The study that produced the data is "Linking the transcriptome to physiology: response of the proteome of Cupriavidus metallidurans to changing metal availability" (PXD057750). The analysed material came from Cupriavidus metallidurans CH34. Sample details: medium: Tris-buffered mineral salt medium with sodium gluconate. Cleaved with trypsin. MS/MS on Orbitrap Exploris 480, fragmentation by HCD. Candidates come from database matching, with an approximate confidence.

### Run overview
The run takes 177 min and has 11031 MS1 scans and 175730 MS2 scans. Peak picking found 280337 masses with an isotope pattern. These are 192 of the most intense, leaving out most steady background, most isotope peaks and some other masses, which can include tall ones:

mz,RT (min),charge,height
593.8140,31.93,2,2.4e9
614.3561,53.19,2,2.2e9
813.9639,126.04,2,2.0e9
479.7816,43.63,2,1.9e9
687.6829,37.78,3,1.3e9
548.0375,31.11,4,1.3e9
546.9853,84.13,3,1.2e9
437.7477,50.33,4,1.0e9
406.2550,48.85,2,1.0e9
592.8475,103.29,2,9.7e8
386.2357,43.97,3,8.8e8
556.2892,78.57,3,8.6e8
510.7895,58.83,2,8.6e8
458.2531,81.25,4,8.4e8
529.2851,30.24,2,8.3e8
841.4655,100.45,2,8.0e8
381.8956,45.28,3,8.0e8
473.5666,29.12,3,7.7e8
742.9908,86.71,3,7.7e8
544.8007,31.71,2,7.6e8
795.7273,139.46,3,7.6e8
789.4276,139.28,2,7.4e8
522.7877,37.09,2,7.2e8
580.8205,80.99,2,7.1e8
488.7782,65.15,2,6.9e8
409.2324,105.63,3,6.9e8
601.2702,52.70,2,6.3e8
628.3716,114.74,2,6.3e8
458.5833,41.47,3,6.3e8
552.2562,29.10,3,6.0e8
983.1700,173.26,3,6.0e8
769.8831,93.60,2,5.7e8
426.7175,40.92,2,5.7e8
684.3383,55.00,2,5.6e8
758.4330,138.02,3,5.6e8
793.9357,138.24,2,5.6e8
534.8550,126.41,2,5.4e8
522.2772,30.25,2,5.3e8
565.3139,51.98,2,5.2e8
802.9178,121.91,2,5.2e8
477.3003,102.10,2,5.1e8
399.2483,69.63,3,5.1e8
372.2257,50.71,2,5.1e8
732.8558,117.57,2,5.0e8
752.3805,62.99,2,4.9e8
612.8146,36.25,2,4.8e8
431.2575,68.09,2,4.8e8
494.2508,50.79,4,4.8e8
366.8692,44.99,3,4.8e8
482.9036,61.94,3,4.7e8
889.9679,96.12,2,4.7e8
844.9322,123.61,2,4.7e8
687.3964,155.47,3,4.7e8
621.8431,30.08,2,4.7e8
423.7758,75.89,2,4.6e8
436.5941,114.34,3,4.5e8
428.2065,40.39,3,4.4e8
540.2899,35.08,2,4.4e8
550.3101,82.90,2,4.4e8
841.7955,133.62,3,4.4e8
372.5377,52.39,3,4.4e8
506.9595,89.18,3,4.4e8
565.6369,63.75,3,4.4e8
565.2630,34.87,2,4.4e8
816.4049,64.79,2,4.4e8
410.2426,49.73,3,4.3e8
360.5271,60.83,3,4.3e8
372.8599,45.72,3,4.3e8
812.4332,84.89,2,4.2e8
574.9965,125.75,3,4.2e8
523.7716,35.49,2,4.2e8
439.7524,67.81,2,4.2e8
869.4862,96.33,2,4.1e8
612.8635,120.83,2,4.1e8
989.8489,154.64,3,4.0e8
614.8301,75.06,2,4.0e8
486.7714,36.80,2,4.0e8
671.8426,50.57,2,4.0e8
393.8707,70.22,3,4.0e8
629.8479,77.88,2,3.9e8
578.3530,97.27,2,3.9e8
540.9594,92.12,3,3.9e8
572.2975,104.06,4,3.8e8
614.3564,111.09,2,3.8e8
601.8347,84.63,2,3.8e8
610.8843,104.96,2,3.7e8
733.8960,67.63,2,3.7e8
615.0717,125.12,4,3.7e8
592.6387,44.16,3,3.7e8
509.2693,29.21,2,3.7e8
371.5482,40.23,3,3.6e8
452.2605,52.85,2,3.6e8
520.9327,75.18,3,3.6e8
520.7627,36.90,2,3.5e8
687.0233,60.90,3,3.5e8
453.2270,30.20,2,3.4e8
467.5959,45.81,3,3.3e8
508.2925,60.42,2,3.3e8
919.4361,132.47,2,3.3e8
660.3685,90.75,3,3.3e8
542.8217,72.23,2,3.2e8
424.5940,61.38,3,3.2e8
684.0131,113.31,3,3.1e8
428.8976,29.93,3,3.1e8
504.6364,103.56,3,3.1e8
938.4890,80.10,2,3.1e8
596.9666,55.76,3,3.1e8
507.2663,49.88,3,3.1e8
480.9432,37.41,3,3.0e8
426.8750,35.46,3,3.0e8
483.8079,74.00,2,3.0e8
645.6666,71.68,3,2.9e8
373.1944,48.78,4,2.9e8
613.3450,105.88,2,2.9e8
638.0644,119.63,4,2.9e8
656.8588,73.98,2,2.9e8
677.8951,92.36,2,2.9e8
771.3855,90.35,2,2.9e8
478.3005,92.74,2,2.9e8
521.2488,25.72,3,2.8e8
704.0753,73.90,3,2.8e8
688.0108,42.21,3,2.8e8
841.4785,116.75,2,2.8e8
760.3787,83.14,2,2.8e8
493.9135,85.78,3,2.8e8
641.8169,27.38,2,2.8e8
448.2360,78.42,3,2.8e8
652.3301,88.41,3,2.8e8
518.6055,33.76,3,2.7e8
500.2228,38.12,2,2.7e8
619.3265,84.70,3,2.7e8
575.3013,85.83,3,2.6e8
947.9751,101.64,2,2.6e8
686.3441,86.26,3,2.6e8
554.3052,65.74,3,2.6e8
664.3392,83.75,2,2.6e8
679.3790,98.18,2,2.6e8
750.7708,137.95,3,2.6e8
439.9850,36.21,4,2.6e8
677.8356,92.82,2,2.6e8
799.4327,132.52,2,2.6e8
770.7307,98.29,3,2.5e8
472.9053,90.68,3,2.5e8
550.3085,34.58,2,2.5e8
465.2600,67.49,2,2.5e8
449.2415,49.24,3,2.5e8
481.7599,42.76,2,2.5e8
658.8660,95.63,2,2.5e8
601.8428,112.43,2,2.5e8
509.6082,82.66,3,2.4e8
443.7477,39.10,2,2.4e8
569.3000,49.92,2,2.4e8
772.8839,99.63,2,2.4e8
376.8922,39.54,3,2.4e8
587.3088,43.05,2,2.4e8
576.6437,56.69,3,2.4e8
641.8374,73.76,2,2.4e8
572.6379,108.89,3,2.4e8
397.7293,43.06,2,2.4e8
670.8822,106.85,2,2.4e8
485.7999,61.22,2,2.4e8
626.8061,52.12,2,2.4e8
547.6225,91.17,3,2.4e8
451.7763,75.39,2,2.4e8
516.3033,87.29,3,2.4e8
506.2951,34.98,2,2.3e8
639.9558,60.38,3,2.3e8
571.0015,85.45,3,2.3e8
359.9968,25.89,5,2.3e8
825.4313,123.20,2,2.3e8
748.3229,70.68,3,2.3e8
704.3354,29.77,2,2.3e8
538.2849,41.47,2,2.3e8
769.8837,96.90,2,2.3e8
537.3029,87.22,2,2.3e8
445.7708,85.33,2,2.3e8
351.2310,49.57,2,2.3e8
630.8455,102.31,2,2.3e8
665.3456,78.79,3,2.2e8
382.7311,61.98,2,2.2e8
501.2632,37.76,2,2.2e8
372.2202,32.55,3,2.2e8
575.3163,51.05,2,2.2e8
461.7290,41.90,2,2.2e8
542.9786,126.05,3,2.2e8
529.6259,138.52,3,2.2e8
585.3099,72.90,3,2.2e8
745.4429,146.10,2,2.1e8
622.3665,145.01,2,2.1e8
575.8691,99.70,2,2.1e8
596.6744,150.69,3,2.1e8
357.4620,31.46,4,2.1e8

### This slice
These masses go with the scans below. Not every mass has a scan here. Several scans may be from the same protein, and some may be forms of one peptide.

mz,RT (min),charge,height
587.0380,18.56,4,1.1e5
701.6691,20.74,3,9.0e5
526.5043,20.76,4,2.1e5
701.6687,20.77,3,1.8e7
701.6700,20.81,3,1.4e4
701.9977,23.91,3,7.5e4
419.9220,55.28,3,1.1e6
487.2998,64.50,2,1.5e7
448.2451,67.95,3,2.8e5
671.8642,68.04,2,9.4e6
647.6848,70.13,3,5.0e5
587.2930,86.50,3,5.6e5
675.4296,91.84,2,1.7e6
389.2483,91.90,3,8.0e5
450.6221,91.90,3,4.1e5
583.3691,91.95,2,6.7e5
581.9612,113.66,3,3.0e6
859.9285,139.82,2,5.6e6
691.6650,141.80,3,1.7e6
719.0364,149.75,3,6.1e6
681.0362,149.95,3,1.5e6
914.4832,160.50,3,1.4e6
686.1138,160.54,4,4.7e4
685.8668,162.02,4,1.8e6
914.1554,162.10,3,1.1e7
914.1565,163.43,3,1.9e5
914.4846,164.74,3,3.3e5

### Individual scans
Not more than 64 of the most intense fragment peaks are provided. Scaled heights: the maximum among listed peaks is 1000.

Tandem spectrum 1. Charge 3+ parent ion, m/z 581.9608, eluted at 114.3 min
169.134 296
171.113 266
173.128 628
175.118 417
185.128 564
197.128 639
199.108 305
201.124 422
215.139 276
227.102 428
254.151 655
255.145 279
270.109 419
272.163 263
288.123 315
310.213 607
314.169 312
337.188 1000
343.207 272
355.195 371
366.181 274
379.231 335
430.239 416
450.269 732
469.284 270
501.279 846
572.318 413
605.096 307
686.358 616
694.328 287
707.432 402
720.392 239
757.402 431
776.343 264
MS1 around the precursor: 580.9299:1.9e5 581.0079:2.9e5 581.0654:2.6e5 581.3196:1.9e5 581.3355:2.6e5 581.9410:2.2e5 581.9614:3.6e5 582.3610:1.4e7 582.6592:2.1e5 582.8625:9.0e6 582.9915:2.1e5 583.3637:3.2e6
Labelled peaks:
y1 +R 175.12
y3 +AP 343.21
y4 +S 430.24
y5 +A 501.28
y6 +A 572.32
y7 +N 686.36
y8 +A 757.40
b3 +ASE 288.12
y2-NH3 255.15
b3-H2O 270.11
internal EIA 314.17
Call: ASEIAEIMAAANAASAPR (0.90)
Source protein: Probable septum site-determining protein MinC (minC, Q1LSF5)

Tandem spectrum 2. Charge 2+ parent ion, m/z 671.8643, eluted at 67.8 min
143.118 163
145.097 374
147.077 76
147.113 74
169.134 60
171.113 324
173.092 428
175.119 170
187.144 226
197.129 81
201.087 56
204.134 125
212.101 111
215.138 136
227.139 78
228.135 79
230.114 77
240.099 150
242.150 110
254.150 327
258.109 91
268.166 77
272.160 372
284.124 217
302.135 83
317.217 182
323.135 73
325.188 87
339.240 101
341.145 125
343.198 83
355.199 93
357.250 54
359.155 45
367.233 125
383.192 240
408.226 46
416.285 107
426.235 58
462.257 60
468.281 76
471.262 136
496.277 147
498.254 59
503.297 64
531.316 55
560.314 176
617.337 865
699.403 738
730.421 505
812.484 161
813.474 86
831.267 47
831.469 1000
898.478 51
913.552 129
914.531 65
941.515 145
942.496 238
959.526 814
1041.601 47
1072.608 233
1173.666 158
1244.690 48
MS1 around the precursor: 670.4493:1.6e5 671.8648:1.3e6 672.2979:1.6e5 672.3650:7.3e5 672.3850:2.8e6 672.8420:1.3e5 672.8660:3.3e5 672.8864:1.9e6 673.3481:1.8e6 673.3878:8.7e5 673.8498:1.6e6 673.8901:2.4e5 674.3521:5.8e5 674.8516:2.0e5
Labelled peaks:
y1 +K 147.11
y2 +G 204.13
y3 +L 317.22
y4 +V 416.29
y5 +D 531.32
y7 +PA 699.40
y8 +L 812.48
y9 +T 913.55
y10 +Q 1041.60
b2 +TA 173.09
b3 +E 302.14
b3-H2O 284.12
a2 145.10
internal QTL-H2O 325.19
internal EQT-H2O 341.15
internal QTL 343.20
internal EQT 359.16
internal PADV 383.19
internal PADVL 496.28
Call: TAEQTLPADVLGK (0.99)
Source protein: Probable septum site-determining protein MinC (minC, Q1LSF5)
Probable co-eluting peptide: VATLQTLGGSGALR, charge 2, m/z 672.38; its peaks: b2 171.11, y1 175.12, b3 272.16, y5 503.30, y6 560.31, y7 617.34, y8 730.42, y9 831.47, y10 959.53, y11 1072.61, y12 1173.67, y13 1244.69

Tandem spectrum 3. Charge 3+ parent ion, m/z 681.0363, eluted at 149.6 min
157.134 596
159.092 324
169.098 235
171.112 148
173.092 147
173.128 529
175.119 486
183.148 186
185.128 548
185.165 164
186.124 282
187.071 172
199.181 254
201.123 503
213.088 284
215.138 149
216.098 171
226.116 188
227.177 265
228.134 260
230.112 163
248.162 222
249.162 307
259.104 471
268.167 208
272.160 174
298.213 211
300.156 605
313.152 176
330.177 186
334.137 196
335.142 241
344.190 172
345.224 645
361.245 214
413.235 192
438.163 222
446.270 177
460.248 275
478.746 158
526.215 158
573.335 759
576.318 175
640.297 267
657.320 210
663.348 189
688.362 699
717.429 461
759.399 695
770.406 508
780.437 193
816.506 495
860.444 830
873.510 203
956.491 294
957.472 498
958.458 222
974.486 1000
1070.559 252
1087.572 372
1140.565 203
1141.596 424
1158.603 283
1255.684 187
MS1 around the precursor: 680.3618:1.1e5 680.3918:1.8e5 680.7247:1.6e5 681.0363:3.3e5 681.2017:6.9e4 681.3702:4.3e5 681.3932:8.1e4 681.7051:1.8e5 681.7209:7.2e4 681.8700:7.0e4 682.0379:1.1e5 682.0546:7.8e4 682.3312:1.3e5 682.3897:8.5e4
Labelled peaks:
y1 +R 175.12
y3 +AV 345.22
y4 +D 460.25
y5 +L 573.34
y6 +D 688.36
y7 +A 759.40
y8 +T 860.44
y9 +N 974.49
y10 +L 1087.57
y11 +A 1158.60
b3 +SGN 259.10
b7 657.32
b8 +L 770.41
y9-NH3 957.47
y9-H2O^2 478.75
b7-NH3 640.30
internal AL-CO 157.13
internal AV 171.11
internal TA 173.09
internal AL 185.13
internal DA 187.07
internal LL-CO 199.18
internal NT 216.10
internal LL 227.18
internal LN 228.13
internal ALL 298.21
internal DAL 300.16
Call: SGNVDALLLALNTADLDAVR (0.99)
Source protein: Probable septum site-determining protein MinC (minC, Q1LSF5)

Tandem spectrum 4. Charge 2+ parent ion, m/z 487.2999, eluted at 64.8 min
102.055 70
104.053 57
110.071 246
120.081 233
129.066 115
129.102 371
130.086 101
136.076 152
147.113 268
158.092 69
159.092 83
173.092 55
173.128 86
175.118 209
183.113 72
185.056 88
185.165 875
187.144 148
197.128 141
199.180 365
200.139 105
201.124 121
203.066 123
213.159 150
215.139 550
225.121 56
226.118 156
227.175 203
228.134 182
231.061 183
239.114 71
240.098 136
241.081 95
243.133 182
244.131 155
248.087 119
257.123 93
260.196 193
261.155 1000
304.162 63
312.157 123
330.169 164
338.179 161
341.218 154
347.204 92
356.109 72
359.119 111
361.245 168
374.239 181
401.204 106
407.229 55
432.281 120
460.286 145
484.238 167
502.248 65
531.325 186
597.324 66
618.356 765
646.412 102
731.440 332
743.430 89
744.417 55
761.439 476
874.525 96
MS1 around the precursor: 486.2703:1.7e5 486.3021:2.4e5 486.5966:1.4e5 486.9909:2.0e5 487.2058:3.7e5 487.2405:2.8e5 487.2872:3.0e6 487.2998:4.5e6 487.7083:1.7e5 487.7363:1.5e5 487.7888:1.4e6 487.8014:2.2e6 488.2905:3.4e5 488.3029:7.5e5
Labelled peaks:
y1 +K 147.11
y2 +L 260.20
y3 +T 361.25
y4 +A 432.28
y6 +TL 646.41
y7 +D 761.44
y8 +I 874.53
b2 +VI 213.16
y1-H2O 129.10
y1-NH3 130.09
y7-H2O 743.43
y7-NH3 744.42
a2 185.17
internal DTLA 401.20
Call: VIDTLATLK (0.99)
Source protein: Probable septum site-determining protein MinC (minC, Q1LSF5)

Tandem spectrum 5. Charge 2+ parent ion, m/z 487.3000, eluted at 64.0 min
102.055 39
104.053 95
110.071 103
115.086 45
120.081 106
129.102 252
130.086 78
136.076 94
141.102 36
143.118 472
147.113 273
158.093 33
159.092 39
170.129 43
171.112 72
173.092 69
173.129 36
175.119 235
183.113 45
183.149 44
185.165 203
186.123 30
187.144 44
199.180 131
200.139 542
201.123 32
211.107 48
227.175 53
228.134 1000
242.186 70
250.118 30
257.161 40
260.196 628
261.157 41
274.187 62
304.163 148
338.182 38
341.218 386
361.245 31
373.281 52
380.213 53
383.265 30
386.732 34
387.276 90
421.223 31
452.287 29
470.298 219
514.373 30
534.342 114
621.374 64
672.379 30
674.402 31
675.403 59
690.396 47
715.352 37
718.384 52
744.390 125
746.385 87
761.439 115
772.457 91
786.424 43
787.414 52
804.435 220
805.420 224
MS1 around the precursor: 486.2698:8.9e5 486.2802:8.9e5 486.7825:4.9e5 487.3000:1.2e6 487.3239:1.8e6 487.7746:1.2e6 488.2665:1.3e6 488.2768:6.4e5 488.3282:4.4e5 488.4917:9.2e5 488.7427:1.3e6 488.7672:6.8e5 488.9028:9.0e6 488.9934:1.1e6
The same precursor as scan 4. Shared peaks include that scan's y1, y2, y3 and y7.
Labelled peaks:
y1 +K 147.11
y2 +L 260.20
y3 +T 361.25
y7 761.44
y1-H2O 129.10
y1-NH3 130.09
y2-H2O 242.19
a2 185.17
Call: VIDTLATLK (0.98)
Source protein: Probable septum site-determining protein MinC (minC, Q1LSF5)

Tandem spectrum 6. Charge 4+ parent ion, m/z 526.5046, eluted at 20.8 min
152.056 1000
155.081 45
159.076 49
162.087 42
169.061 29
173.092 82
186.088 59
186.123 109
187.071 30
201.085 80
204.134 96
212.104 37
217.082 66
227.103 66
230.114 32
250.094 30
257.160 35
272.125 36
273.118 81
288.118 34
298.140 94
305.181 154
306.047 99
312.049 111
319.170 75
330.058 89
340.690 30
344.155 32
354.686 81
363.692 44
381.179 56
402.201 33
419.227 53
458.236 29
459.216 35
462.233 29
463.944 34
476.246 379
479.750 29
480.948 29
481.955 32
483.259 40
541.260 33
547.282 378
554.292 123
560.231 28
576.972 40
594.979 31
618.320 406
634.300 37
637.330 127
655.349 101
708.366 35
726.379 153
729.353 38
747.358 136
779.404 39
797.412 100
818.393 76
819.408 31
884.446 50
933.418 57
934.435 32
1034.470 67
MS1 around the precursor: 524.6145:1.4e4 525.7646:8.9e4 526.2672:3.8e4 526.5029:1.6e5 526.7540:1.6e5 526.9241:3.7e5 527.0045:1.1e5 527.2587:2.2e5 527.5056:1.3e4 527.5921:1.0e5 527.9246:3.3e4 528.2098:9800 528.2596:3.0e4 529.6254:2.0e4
Labelled peaks:
y2 +GK 204.13
y3 +T 305.18
y4 +N 419.23
y5 +G 476.25
y6 +A 547.28
y7 +A 618.32
y8 +E 747.36
y9 +A 818.39
y10 +D 933.42
y11 +T 1034.47
b3 +AGK 257.16
b5 +PE 483.26
b6 +A 554.29
b7 +T 655.35
b8 +A 726.38
b8^2 363.69
b9 +A 797.41
b10 +S 884.45
y2-H2O 186.12
y4-NH3 402.20
y5-H2O 458.24
y5-NH3 459.22
y5-NH3^2 230.11
y8-H2O 729.35
b7-H2O 637.33
b7-H2O^2 319.17
b8-H2O 708.37
b8-H2O^2 354.69
b9-H2O 779.40
b11-H2O^2 462.23
b14-H2O^2 634.30
internal AT-H2O 155.08
internal AS 159.08
internal AT 173.09
internal GQ 186.09
internal DA 187.07
internal EA 201.09
internal TD 217.08
internal PE 227.10
internal AEA 272.13
internal SGQ 273.12
internal TDA 288.12
internal PEA 298.14
internal ASGQ 344.16
internal PEATAA 541.26
Call: AGKPEATAASGQTDAEAAGNTGK (0.99)
Source protein: Probable septum site-determining protein MinC (minC, Q1LSF5)

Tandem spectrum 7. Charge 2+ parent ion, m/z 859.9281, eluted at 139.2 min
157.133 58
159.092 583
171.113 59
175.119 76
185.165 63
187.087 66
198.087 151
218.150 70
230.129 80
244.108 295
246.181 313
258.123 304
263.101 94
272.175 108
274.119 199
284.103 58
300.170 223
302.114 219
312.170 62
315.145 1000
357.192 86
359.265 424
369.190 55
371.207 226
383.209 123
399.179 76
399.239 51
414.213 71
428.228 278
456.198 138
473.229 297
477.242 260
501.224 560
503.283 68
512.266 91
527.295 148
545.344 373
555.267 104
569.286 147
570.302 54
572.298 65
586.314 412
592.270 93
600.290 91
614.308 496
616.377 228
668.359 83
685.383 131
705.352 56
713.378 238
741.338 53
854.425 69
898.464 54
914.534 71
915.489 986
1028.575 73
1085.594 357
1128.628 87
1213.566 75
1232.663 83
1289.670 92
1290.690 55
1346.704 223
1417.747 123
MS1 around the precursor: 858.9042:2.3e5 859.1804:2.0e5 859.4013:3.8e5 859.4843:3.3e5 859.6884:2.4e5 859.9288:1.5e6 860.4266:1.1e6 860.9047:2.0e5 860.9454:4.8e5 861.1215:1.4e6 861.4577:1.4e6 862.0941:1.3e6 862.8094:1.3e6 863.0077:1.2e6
Labelled peaks:
y1 +R 175.12
y4 +SQS 477.24
y5 +D 592.27
y6 +L 705.35
y8 +PL 915.49
y9 +L 1028.58
y10 +G 1085.59
y11 +F 1232.66
y13 +GG 1346.70
y14 +A 1417.75
b2 +DW 302.11
y8-NH3 898.46
b2-H2O 284.10
a2 274.12
internal WAG 315.15
Imm-W 159.09
Call: DWAGGFGLPLLDSQSR (0.99)
Source protein: Probable septum site-determining protein MinC (minC, Q1LSF5)

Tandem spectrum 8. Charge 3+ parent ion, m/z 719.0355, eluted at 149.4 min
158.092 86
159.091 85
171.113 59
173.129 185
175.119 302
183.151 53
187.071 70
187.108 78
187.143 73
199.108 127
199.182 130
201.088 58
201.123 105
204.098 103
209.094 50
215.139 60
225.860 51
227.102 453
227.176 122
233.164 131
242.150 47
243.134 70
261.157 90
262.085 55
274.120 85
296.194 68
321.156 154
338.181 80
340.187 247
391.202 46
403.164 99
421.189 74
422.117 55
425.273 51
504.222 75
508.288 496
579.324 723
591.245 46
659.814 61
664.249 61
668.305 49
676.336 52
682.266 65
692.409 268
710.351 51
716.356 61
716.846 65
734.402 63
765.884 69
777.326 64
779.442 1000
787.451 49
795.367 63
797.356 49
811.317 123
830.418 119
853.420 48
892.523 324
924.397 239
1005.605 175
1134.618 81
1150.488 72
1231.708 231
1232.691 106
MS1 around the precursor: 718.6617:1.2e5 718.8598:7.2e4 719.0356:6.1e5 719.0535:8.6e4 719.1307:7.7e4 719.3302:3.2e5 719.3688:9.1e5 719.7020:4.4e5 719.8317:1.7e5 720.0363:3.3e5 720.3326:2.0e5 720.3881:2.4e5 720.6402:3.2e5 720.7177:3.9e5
Labelled peaks:
y1 +R 175.12
y2 +Y 338.18
y4 +GI 508.29
y5 +A 579.32
y6 +I 692.41
y7 +S 779.44
y8 +I 892.52
y9 +L 1005.61
y11 +PE 1231.71
b2 +IF 261.16
b3 +C[+57.0215] 421.19
b5 +TC[+57.0215] 682.27
b7 +LE 924.40
b9 +PE 1150.49
y1-NH3 158.09
y2-NH3 321.16
b4-H2O 504.22
b5-H2O 664.25
a2 233.16
internal GI 171.11
internal IS-CO 173.13
internal EP-CO 199.11
internal LI-CO 199.18
internal IS 201.12
internal EP-H2O 209.09
internal LE-CO 215.14
internal EP 227.10
internal LI 227.18
internal IAG 242.15
internal LE 243.13
internal C[+57.0215]T 262.09
internal C[+57.0215]L 274.12
internal LEP 340.19
internal C[+57.0215]LE 403.16
internal C[+57.0215]TC[+57.0215] 422.12
Call: IFC[+57.0215]TC[+57.0215]LEPELISIAGIYR (0.99)
Source protein: Probable septum site-determining protein MinC (minC, Q1LSF5)

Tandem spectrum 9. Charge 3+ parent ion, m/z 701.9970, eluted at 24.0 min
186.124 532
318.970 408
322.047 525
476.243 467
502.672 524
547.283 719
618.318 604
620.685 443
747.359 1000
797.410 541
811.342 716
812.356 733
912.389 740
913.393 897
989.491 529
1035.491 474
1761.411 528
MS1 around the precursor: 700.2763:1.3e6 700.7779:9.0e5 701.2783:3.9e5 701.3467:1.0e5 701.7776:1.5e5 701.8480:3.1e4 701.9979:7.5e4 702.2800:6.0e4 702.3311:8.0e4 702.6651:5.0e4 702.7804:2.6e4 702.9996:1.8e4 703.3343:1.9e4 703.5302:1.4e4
Compared with scan 6, this peptide measures about 0.98 Da heavier. Recurring here: that scan's b9, y5, y6, y7 and y8.
Labelled peaks:
y5 476.24
y6 +A 547.28
y7 +A 618.32
y8 +E 747.36
b9 797.41
y2-H2O 186.12
Call: AGKPEATAASGQ[+0.9840]TDAEAAGNTGK (0.60)
Source protein: Probable septum site-determining protein MinC (minC, Q1LSF5), if the peptide is right

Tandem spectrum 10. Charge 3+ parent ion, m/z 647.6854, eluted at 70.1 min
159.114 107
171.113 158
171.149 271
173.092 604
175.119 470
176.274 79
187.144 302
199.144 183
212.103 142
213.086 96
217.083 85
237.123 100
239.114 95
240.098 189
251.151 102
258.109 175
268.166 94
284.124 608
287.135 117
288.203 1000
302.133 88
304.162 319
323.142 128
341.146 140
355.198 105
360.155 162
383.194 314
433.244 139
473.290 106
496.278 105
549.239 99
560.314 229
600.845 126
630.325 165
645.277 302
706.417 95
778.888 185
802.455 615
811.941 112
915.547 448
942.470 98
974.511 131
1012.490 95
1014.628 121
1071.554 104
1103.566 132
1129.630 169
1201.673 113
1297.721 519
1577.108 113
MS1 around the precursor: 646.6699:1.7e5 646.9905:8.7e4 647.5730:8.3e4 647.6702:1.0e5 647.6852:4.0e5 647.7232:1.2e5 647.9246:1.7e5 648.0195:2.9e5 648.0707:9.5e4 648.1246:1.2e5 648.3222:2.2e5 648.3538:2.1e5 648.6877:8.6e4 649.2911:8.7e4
Relative to scan 2, the neutral mass is about 598.32 Da heavier. The peaks in common include that scan's b2 and b3. Moved by the same mass: scan 2's y2 to 802.46 (y7 here), y3 to 915.55 (y8 here), y5 to 1129.63 (y10 here), y7 to 1297.72 (y12 here).
Labelled peaks:
y1 +R 175.12
y4 +AQV 473.29
y5 +S 560.31
y7 +GK[+57.0215] 802.46
y8 +L 915.55
y10 +DV 1129.63
y11^2 +A 600.85
y12 +P 1297.72
b2 +TA 173.09
b3 +E 302.13
y15-NH3^2 811.94
b3-H2O 284.12
internal SAQ 287.14
internal PADV 383.19
internal PADVL 496.28
Call: TAEQTLPADVLGK[+57.0215]SAQVR (0.75)
Source protein: Probable septum site-determining protein MinC (minC, Q1LSF5), if the peptide is right

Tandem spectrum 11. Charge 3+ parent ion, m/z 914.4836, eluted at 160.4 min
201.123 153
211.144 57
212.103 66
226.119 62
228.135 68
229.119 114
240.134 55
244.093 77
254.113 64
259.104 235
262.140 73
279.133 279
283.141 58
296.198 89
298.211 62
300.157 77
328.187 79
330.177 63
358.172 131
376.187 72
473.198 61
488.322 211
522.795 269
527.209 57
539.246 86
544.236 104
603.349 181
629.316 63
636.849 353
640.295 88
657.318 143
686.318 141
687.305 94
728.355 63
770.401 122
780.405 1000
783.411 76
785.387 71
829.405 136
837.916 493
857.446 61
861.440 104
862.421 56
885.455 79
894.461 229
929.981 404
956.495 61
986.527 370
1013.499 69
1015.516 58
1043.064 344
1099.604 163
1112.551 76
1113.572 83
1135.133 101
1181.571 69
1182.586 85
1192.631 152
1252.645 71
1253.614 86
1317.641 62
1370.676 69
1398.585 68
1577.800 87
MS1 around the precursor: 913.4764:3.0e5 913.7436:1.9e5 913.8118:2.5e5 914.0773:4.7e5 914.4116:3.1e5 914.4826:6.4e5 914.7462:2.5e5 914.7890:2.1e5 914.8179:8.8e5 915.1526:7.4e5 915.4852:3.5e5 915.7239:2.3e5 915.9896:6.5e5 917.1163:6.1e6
Relative to scan 3, the neutral mass is about 700.34 Da heavier. Recurring here: that scan's b3, b7 and b8.
Labelled peaks:
y4 488.32
y5 +D 603.35
y9^2 522.80
y11^2 +LD 636.85
y14^2 +TAD 780.41
y15^2 +N[+0.9840] 837.92
y16^2 +L 894.46
y17^2 +A 929.98
y18^2 +L 986.53
y19^2 +L 1043.06
y20^2 +L 1099.60
y21^2 +A 1135.13
y22^2 +D 1192.63
b3 +SGN 259.10
b4 +V 358.17
b5 +D 473.20
b6 +A 544.24
b7 +L 657.32
b8 +L 770.40
y7-NH3 857.45
y12-NH3 1370.68
y15-NH3^2 829.41
y16-H2O^2 885.46
b6-NH3 527.21
b7-NH3 640.30
a4 330.18
internal LS 201.12
internal LN[+0.9840] 229.12
internal ALL 298.21
internal DAL 300.16
Call: SGNVDALLLALN[+0.9840]TADLDAVRDDLLSR (0.99)
Source protein: Probable septum site-determining protein MinC (minC, Q1LSF5)

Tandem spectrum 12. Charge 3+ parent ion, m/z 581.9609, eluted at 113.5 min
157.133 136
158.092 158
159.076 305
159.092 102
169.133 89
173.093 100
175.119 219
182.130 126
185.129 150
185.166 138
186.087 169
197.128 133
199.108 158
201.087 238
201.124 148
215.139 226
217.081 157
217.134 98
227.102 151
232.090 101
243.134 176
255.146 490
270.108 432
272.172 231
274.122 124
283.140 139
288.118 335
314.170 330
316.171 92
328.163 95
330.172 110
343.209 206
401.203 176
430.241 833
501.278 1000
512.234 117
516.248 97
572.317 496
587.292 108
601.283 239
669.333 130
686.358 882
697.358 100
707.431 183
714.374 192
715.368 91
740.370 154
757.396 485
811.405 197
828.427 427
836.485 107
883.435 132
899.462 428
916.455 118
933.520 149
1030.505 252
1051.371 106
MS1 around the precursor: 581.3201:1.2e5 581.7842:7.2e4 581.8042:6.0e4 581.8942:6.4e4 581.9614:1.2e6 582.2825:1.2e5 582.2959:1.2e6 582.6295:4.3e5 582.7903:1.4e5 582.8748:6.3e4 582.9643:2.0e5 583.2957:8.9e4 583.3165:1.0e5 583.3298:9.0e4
Same precursor as scan 1. The peaks in common include that scan's b3, y1, y3, y4, y5, y6, y7 and y8.
Labelled peaks:
y1 +R 175.12
y2 +P 272.17
y3 +A 343.21
y4 +S 430.24
y5 +A 501.28
y6 +A 572.32
y7 +N 686.36
y8 +A 757.40
y9 +A 828.43
y10 +A 899.46
y11 +M 1030.51
b2 +AS 159.08
b3 +E 288.12
b4 +I 401.20
b6 +AE 601.28
b7 +I 714.37
b9 +MA 916.46
y1-NH3 158.09
y2-NH3 255.15
y7-NH3 669.33
y8-NH3 740.37
y9-NH3 811.41
b3-H2O 270.11
internal IA-CO 157.13
internal AE-CO 173.09
internal IA 185.13
internal AN 186.09
internal AE 201.09
internal EI-CO 215.14
internal SE 217.08
internal EI 243.13
internal MAA 274.12
internal EIA 314.17
internal IMA 316.17
internal AAAN 328.16
Call: ASEIAEIMAAANAASAPR (0.99)
Source protein: Probable septum site-determining protein MinC (minC, Q1LSF5)

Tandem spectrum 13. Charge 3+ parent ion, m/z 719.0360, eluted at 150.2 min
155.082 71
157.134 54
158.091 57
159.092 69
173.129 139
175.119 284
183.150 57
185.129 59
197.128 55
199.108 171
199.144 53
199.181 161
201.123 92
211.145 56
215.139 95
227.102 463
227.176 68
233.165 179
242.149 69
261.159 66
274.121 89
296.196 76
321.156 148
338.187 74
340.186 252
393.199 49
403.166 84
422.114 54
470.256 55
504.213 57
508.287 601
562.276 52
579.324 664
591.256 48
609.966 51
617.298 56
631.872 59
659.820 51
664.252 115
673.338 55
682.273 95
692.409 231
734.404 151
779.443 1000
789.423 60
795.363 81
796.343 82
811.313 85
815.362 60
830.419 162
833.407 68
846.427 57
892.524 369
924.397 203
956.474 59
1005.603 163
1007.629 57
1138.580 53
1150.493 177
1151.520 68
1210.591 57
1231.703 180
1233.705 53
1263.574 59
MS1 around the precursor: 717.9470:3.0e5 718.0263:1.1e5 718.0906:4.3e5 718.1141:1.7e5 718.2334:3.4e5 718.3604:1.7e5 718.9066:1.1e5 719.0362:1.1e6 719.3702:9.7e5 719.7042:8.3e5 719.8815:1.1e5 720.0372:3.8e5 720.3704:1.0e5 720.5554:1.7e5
Same precursor as scan 8. Shared peaks include that scan's y2, y4, y5, y6, y7, y8, y9 and y11.
Labelled peaks:
y1 +R 175.12
y2 +Y 338.19
y4 +GI 508.29
y5 +A 579.32
y6 +I 692.41
y7 +S 779.44
y8 +I 892.52
y9 +L 1005.60
y11 +PE 1231.70
b2 +IF 261.16
b5 +C[+57.0215]TC[+57.0215] 682.27
b6 +L 795.36
b7 +E 924.40
b9 +PE 1150.49
b10 +L 1263.57
y1-NH3 158.09
y2-NH3 321.16
b5-H2O 664.25
a2 233.17
a3 393.20
internal IA-CO 157.13
internal IS-CO 173.13
internal IA 185.13
internal EP-CO 199.11
internal LI-CO 199.18
internal IS 201.12
internal EP 227.10
internal LI 227.18
internal IAG 242.15
internal C[+57.0215]L 274.12
internal LEP 340.19
internal C[+57.0215]LE 403.17
internal C[+57.0215]TC[+57.0215] 422.11
internal TC[+57.0215]LE 504.21
Call: IFC[+57.0215]TC[+57.0215]LEPELISIAGIYR (0.99)
Source protein: Probable septum site-determining protein MinC (minC, Q1LSF5)

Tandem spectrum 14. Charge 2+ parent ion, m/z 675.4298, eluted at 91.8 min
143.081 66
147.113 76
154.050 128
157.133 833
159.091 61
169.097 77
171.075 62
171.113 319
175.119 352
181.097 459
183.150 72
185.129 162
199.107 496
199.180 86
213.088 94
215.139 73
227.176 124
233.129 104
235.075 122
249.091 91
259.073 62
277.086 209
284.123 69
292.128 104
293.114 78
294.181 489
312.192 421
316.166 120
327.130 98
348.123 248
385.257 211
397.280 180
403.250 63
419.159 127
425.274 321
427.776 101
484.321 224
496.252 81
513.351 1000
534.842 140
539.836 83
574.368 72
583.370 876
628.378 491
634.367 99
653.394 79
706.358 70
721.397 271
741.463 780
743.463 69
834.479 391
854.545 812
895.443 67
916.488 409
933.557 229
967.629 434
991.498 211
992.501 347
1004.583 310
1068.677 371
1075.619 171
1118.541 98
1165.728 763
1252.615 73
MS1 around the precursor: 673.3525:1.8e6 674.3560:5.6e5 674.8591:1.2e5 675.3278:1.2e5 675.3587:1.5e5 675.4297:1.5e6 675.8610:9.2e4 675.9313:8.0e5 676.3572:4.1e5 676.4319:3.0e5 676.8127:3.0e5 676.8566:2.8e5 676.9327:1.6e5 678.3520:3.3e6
Labelled peaks:
y1 +R 175.12
y3 +PL 385.26
y4 +K 513.35
y5 +D 628.38
y6 +I 741.46
y7 +L 854.55
y7^2 427.78
y8 +L 967.63
y8^2 484.32
y9 +T 1068.68
y9^2 534.84
y10 +P 1165.73
y10^2 583.37
b2 +AI 185.13
y10-H2O^2 574.37
a2 157.13
internal PT-CO 171.11
internal PT-H2O 181.10
internal PT 199.11
internal LL-CO 199.18
internal TL 215.14
internal LL 227.18
internal IPT-H2O 294.18
internal IPT 312.19
internal IPTL 425.27
Call: AIPTLLIDKPLR (0.99)
Source protein: Probable septum site-determining protein MinC (minC, Q1LSF5)

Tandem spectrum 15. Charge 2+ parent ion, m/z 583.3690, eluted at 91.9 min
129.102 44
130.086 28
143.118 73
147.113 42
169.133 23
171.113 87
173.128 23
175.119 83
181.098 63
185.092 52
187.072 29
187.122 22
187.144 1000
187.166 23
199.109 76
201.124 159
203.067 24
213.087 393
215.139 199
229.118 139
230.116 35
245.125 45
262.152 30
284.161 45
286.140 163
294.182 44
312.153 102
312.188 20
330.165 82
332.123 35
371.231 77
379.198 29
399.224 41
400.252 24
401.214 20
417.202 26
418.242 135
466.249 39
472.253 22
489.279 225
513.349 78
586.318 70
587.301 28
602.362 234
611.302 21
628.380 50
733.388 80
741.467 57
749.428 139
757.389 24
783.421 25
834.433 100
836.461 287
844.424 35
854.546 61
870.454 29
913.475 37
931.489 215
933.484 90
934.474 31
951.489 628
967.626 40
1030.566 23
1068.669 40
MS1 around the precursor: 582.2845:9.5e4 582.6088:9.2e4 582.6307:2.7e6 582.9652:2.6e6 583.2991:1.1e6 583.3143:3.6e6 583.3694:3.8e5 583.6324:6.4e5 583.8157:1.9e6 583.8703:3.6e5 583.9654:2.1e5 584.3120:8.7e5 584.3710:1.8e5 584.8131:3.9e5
Against scan 14, this peptide measures about 184.12 Da lighter. The peaks in common include that scan's y1, y4, y5, y6, y7, y8 and y9.
Labelled peaks:
y1 +R 175.12
y4 +KPL 513.35
y5 +D 628.38
y6 +I 741.47
y6^2 371.23
y7 +L 854.55
y8 +L 967.63
y9 +T 1068.67
b2 +PT 199.11
b3 +L 312.19
b2-H2O 181.10
b3-H2O 294.18
a2 171.11
Call: PTLLIDKPLR (0.90)
Source protein: Probable septum site-determining protein MinC (minC, Q1LSF5)

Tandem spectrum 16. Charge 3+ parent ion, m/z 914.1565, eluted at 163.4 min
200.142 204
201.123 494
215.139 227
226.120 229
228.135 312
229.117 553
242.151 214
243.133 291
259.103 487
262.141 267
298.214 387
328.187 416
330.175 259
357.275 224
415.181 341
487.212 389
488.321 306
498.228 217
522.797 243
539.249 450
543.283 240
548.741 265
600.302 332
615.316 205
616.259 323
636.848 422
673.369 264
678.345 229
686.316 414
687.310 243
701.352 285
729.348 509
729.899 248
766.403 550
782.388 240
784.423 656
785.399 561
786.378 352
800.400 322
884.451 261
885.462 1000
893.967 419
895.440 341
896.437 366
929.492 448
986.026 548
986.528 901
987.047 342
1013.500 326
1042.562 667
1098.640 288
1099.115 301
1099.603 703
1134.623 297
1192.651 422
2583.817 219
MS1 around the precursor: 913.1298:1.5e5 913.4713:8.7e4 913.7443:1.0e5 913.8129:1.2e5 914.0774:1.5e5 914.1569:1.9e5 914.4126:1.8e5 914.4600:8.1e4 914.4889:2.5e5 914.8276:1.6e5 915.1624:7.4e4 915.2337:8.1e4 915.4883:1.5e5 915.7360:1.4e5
Relative to scan 11, this peptide measures about 0.98 Da lighter. The peaks in common include that scan's b3, y4, y9^2 and y11^2. Moved by the same mass, divided by the ion's charge: scan 11's y16^2 to 893.97, y17^2 to 929.49, y18^2 to 986.03, y19^2 to 1042.56, y20^2 to 1099.12.
Labelled peaks:
y4 488.32
y9^2 522.80
y11^2 +LD 636.85
y16^2 893.97
y17^2 +A 929.49
y18^2 +L 986.03
y19^2 +L 1042.56
y20^2 +L 1099.12
y21^2 +A 1134.62
b3 +SGN 259.10
y6-NH3 701.35
y16-NH3^2 885.46
internal ALL 298.21
internal ADLD 415.18
y18^2 iso1 986.53
Call: SGNVDALLLALNTADLDAVRDDLLSR (0.90)
Source protein: Probable septum site-determining protein MinC (minC, Q1LSF5)

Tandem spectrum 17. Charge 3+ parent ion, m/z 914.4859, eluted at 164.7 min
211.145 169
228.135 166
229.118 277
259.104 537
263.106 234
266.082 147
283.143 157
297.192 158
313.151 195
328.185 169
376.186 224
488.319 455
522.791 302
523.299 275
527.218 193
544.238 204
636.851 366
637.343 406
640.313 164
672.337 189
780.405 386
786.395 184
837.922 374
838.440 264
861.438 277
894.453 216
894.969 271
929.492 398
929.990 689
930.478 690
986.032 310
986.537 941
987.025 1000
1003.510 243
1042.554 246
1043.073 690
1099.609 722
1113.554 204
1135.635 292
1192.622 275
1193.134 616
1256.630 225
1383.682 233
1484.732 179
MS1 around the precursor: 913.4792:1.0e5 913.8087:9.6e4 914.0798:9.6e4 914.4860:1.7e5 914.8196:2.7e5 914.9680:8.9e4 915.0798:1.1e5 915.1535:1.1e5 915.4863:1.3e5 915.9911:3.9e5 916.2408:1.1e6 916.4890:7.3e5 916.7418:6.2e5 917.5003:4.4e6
Same precursor as scan 11, but 4 min later. The peaks in common include that scan's y14^2, y15^2, y16^2, y17^2, y18^2, y19^2, y20^2 and y22^2.
Labelled peaks:
y4 488.32
y9^2 522.79
y11^2 +LD 636.85
y14^2 +TAD 780.41
y15^2 +N[+0.9840] 837.92
y16^2 +L 894.45
y17^2 +A 929.99
y18^2 +L 986.54
y19^2 +L 1043.07
y20^2 +L 1099.61
y22^2 +DA 1192.62
b3 +SGN 259.10
b6 +VDA 544.24
b6-NH3 527.22
internal LN[+0.9840] 229.12
y22^2 iso1 1193.13
Call: SGNVDALLLALN[+0.9840]TADLDAVRDDLLSR (0.90)
Source protein: Probable septum site-determining protein MinC (minC, Q1LSF5)

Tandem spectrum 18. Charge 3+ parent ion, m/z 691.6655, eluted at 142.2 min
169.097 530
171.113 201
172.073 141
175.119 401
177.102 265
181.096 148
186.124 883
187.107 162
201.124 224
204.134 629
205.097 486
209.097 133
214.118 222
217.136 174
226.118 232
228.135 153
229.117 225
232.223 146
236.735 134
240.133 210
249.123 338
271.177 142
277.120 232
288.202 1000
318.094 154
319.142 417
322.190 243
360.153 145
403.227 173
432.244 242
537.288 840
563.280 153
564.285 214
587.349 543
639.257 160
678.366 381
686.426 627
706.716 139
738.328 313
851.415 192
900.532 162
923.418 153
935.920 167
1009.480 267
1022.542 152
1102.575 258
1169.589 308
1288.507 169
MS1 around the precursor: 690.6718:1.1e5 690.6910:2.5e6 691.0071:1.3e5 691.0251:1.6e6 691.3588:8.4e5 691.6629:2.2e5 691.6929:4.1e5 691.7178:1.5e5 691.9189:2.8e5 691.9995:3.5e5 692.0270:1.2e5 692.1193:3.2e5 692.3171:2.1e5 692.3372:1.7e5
Labelled peaks:
y1 +R 175.12
y2 +L 288.20
y3 +D 403.23
y5 +AL 587.35
y6 +V 686.43
y8 +DV 900.53
y10 +SD 1102.58
b2 +FE 277.12
b11 1288.51
y2-NH3 271.18
a2 249.12
internal SDD 318.09
internal PDF 360.15
Call: FESTPDFFSDDVVALDLR (0.99)
Source protein: Probable septum site-determining protein MinC (minC, Q1LSF5)

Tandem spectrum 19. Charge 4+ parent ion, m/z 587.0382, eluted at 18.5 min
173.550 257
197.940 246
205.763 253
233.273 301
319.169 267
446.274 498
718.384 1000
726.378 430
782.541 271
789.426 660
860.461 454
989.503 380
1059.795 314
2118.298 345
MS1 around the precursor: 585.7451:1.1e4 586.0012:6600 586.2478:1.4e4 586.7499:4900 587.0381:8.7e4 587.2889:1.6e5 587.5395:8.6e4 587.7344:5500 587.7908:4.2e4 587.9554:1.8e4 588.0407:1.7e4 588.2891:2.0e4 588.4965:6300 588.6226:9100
Labelled peaks:
y4 446.27
y7 +GNT 718.38
y8 +A 789.43
y9 +A 860.46
y10 +E 989.50
b8 726.38
b7-H2O^2 319.17
Call: AGKPEATAASGQTDAEAAGNTGK[+57.0215]GK (0.35)
Source protein: Probable septum site-determining protein MinC (minC, Q1LSF5), if the peptide is right

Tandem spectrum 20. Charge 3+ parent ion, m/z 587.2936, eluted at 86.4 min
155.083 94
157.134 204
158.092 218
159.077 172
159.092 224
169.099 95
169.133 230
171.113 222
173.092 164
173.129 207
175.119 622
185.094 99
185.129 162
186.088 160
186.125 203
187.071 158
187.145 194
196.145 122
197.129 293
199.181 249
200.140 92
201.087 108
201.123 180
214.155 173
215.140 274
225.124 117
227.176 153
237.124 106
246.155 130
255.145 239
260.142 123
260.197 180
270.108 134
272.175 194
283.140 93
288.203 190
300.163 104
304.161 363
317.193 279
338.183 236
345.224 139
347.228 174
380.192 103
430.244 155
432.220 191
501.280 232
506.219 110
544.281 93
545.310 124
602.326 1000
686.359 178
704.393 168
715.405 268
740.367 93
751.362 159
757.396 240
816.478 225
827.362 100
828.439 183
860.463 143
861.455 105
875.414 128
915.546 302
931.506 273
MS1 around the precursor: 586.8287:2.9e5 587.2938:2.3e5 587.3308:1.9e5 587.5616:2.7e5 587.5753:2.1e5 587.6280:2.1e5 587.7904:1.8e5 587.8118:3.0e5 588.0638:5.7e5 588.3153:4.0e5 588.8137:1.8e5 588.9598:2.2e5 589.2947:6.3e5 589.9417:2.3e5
Relative to scan 12, the neutral mass is about 16.00 Da heavier. Shared peaks include that scan's b2, y1, y2, y4, y5, y7, y8 and y9.
Labelled peaks:
y1 +R 175.12
y2 +P 272.18
y4 +SA 430.24
y5 +A 501.28
y7 +NA 686.36
y8 +A 757.40
y9 +A 828.44
b2 +AS 159.08
y1-NH3 158.09
y2-NH3 255.15
y8-NH3 740.37
b3-H2O 270.11
Call: ASEIAEIM[+15.9949]AAANAASAPR (0.90)
Source protein: Probable septum site-determining protein MinC (minC, Q1LSF5)

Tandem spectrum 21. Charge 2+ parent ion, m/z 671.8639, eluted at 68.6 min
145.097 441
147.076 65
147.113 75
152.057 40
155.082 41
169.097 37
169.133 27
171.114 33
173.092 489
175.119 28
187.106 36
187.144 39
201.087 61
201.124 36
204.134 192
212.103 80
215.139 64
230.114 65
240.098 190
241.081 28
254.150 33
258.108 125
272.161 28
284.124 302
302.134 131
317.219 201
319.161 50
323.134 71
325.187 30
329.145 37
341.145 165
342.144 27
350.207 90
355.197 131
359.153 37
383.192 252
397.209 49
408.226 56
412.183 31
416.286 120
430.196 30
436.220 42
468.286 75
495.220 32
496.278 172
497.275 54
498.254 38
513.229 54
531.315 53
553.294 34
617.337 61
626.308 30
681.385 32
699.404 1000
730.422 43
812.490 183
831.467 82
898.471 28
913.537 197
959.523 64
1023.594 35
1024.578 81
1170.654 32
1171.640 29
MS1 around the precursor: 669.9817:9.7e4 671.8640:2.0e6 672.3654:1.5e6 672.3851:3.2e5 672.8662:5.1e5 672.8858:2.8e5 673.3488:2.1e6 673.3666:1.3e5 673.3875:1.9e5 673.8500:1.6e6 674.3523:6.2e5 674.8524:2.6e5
Same precursor as scan 2. Recurring here: that scan's y1, y2, y3, y4, y5, y7, y8 and y9.
Labelled peaks:
y1 +K 147.11
y2 +G 204.13
y3 +L 317.22
y4 +V 416.29
y5 +D 531.32
y7 +PA 699.40
y7^2 350.21
y8 +L 812.49
y9 +T 913.54
b2 +TA 173.09
b3 +E 302.13
b4 +Q 430.20
y2-NH3 187.11
y10-H2O 1023.59
y10-NH3 1024.58
b2-H2O 155.08
b3-H2O 284.12
b4-H2O 412.18
b5-H2O 513.23
a2 145.10
internal PA 169.10
internal TL-CO 187.14
internal AE 201.09
internal QT-H2O 212.10
internal TL 215.14
internal QT 230.11
internal EQ-H2O 240.10
internal EQ 258.11
internal AEQ 329.15
internal PADV 383.19
internal LPAD 397.21
internal PADVL 496.28
Call: TAEQTLPADVLGK (0.99)
Source protein: Probable septum site-determining protein MinC (minC, Q1LSF5)
Probable co-eluting peptide: VATLQTLGGSGALR, charge 2, m/z 672.39; its peaks: b2 171.11, y1 175.12, b3 272.16, y7 617.34, y8 730.42, y9 831.47, y10 959.52

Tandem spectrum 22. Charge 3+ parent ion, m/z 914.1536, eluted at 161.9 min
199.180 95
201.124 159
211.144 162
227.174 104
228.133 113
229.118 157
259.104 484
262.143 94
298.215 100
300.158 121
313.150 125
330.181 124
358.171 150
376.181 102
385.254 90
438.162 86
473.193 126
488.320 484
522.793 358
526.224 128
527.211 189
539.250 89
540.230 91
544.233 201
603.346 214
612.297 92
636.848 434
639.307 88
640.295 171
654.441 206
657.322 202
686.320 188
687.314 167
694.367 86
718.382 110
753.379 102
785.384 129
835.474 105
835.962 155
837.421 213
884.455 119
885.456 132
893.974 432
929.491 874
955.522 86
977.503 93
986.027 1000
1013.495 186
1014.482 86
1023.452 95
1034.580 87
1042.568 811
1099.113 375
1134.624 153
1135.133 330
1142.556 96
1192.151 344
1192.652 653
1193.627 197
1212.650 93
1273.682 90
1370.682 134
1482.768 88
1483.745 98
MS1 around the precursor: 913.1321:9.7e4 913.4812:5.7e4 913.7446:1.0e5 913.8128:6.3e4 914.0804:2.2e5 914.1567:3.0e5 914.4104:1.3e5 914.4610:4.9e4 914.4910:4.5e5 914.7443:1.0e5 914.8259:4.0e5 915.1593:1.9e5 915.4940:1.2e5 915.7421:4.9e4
The same precursor as scan 16, but 2 min earlier. Recurring here: scan 16's y9^2, y11^2, y16^2, y17^2, y18^2, y19^2, y20^2 and y21^2.
Labelled peaks:
y4 488.32
y5 +D 603.35
y6 +D 718.38
y9^2 +AVR 522.79
y11^2 +LD 636.85
y12^2 +D 694.37
y15^2 +NTA 837.42
y16^2 +L 893.97
y17^2 +A 929.49
y18^2 +L 986.03
y19^2 +L 1042.57
y20^2 +L 1099.11
y21^2 +A 1134.62
y22^2 +D 1192.15
b3 +SGN 259.10
b4 +V 358.17
b5 +D 473.19
b6 +A 544.23
b7 +L 657.32
y8-H2O 955.52
y12-NH3 1370.68
y16-NH3^2 885.46
y18-NH3^2 977.50
b6-H2O 526.22
b6-NH3 527.21
b7-H2O 639.31
b7-NH3 640.30
b8-NH3 753.38
internal LL-CO 199.18
internal LS 201.12
internal LL 227.17
internal LN 228.13
internal DL 229.12
internal ALL 298.22
internal DAL 300.16
y21^2 iso1 1135.13
y22^2 iso1 1192.65
Call: SGNVDALLLALNTADLDAVRDDLLSR (0.99)
Source protein: Probable septum site-determining protein MinC (minC, Q1LSF5)
Probable co-eluting peptide: DSMGDSLNYLEDGMVVEVVFYNDK, charge 3, m/z 913.74; its peaks: y3 376.18, y4 539.25, y6 785.38, y7 884.46, y8 1013.50

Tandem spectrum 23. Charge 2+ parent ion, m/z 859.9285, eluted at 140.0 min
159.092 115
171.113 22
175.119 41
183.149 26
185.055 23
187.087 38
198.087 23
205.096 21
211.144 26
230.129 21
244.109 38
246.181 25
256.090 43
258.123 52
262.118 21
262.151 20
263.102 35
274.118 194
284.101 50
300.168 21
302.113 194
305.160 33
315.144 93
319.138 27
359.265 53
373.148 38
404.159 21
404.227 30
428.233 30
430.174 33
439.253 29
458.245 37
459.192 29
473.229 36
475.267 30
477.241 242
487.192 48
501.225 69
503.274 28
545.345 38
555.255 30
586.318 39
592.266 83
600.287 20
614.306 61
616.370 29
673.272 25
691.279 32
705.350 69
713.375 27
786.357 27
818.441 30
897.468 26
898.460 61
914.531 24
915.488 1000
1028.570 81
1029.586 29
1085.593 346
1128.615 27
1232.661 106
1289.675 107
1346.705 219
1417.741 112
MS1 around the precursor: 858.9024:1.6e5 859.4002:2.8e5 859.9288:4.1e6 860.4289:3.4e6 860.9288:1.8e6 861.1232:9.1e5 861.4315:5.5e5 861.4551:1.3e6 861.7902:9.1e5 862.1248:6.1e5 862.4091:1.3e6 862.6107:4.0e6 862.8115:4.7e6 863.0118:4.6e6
Same precursor as scan 7. Recurring here: scan 7's y5, y6, y8, y9, y10, y11, y13 and y14.
Labelled peaks:
y1 +R 175.12
y2 +S 262.15
y4 +SQ 477.24
y5 +D 592.27
y6 +L 705.35
y7 +L 818.44
y8 +P 915.49
y8^2 458.25
y9 +L 1028.57
y10 +G 1085.59
y11 +F 1232.66
y12 +G 1289.68
y13 +G 1346.71
y14 +A 1417.74
b2 +DW 302.11
b3 +A 373.15
b4 +G 430.17
b5 +G 487.19
b7 +FG 691.28
y8-H2O 897.47
y8-NH3 898.46
b2-H2O 284.10
b7-H2O 673.27
b8-H2O 786.36
a2 274.12
internal GL 171.11
internal LP-CO 183.15
internal GF 205.10
internal LP 211.14
internal WA-CO 230.13
internal WA 258.12
internal GGF 262.12
internal WAG 315.14
internal GGFG 319.14
internal PLLD 439.25
Imm-W 159.09
Call: DWAGGFGLPLLDSQSR (0.99)
Source protein: Probable septum site-determining protein MinC (minC, Q1LSF5)

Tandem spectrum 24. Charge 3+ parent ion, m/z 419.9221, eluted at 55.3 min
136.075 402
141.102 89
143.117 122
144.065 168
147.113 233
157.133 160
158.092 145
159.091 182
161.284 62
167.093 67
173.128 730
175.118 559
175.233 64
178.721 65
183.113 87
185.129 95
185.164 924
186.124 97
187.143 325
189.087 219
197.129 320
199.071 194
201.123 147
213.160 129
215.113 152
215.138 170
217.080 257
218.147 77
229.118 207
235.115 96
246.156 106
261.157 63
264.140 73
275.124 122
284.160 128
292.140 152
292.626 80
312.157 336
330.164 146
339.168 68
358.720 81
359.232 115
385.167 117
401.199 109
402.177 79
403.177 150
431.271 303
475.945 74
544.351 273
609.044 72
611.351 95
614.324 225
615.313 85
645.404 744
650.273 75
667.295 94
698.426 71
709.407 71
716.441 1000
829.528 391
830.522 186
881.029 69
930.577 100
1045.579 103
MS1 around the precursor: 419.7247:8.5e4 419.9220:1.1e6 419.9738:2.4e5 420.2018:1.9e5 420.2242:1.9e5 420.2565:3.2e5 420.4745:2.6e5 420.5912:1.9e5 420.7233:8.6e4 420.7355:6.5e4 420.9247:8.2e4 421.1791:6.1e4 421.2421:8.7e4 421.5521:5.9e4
Compared with scan 5, the neutral mass is about 284.16 Da heavier. Shifted by that mass: scan 5's y1 to 431.27 (y3 here), y2 to 544.35 (y4 here), y3 to 645.40 (y5 here).
Labelled peaks:
y1 +R 175.12
y2 +A 246.16
y3 +K[+57.0215] 431.27
y4 +L 544.35
y5 +T 645.40
y6 +A 716.44
y6^2 358.72
y7 +L 829.53
y8 +T 930.58
b2 +VI 213.16
y1-NH3 158.09
y6-H2O 698.43
a2 185.16
internal IDT-H2O 312.16
internal IDT 330.16
Call: VIDTLATLK[+57.0215]AR (0.90)
Source protein: Probable septum site-determining protein MinC (minC, Q1LSF5)

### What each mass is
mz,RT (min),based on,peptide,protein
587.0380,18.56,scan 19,AGKPEATAASGQTDAEAAGNTGK[+57.0215]GK (only a guess),"minC, if the peptide is right"
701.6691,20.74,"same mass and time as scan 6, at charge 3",AGKPEATAASGQTDAEAAGNTGK,minC
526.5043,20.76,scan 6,AGKPEATAASGQTDAEAAGNTGK,minC
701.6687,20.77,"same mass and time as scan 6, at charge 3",AGKPEATAASGQTDAEAAGNTGK,minC
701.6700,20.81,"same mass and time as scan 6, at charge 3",AGKPEATAASGQTDAEAAGNTGK,minC
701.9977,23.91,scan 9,AGKPEATAASGQ[+0.9840]TDAEAAGNTGK (uncertain),"minC, if the peptide is right"
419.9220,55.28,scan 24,VIDTLATLK[+57.0215]AR,minC
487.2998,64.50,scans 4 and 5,VIDTLATLK,minC
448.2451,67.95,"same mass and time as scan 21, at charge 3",TAEQTLPADVLGK,minC
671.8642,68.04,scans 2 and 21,TAEQTLPADVLGK,minC
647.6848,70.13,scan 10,TAEQTLPADVLGK[+57.0215]SAQVR (uncertain),"minC, if the peptide is right"
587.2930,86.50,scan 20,ASEIAEIM[+15.9949]AAANAASAPR,minC
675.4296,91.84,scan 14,AIPTLLIDKPLR,minC
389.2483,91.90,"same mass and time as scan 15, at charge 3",PTLLIDKPLR,minC
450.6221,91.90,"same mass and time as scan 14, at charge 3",AIPTLLIDKPLR,minC
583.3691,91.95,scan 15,PTLLIDKPLR,minC
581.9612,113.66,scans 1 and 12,ASEIAEIMAAANAASAPR,minC
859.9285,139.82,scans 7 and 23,DWAGGFGLPLLDSQSR,minC
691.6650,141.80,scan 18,FESTPDFFSDDVVALDLR,minC
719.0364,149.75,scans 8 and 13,IFC[+57.0215]TC[+57.0215]LEPELISIAGIYR,minC
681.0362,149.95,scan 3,SGNVDALLLALNTADLDAVR,minC
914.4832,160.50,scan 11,SGNVDALLLALN[+0.9840]TADLDAVRDDLLSR,minC
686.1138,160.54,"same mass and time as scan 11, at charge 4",SGNVDALLLALN[+0.9840]TADLDAVRDDLLSR,minC
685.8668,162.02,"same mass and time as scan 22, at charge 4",SGNVDALLLALNTADLDAVRDDLLSR,minC
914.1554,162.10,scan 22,SGNVDALLLALNTADLDAVRDDLLSR,minC
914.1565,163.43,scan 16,SGNVDALLLALNTADLDAVRDDLLSR,minC
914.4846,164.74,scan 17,SGNVDALLLALN[+0.9840]TADLDAVRDDLLSR,minC

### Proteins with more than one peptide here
- Scans 1, 2, 3, 4, 5, 6, 7, 8, 11, 12, 13, 14, 15, 16, 17, 18, 20, 21, 22, 23 and 24: 12 peptides of Probable septum site-determining protein MinC (minC, Q1LSF5). These scans cover residues 13-56, 69-79, 91-106, 118-140, 153-182 and 233-263 of its 282 residues. Scans 9, 10 and 19 may belong here too.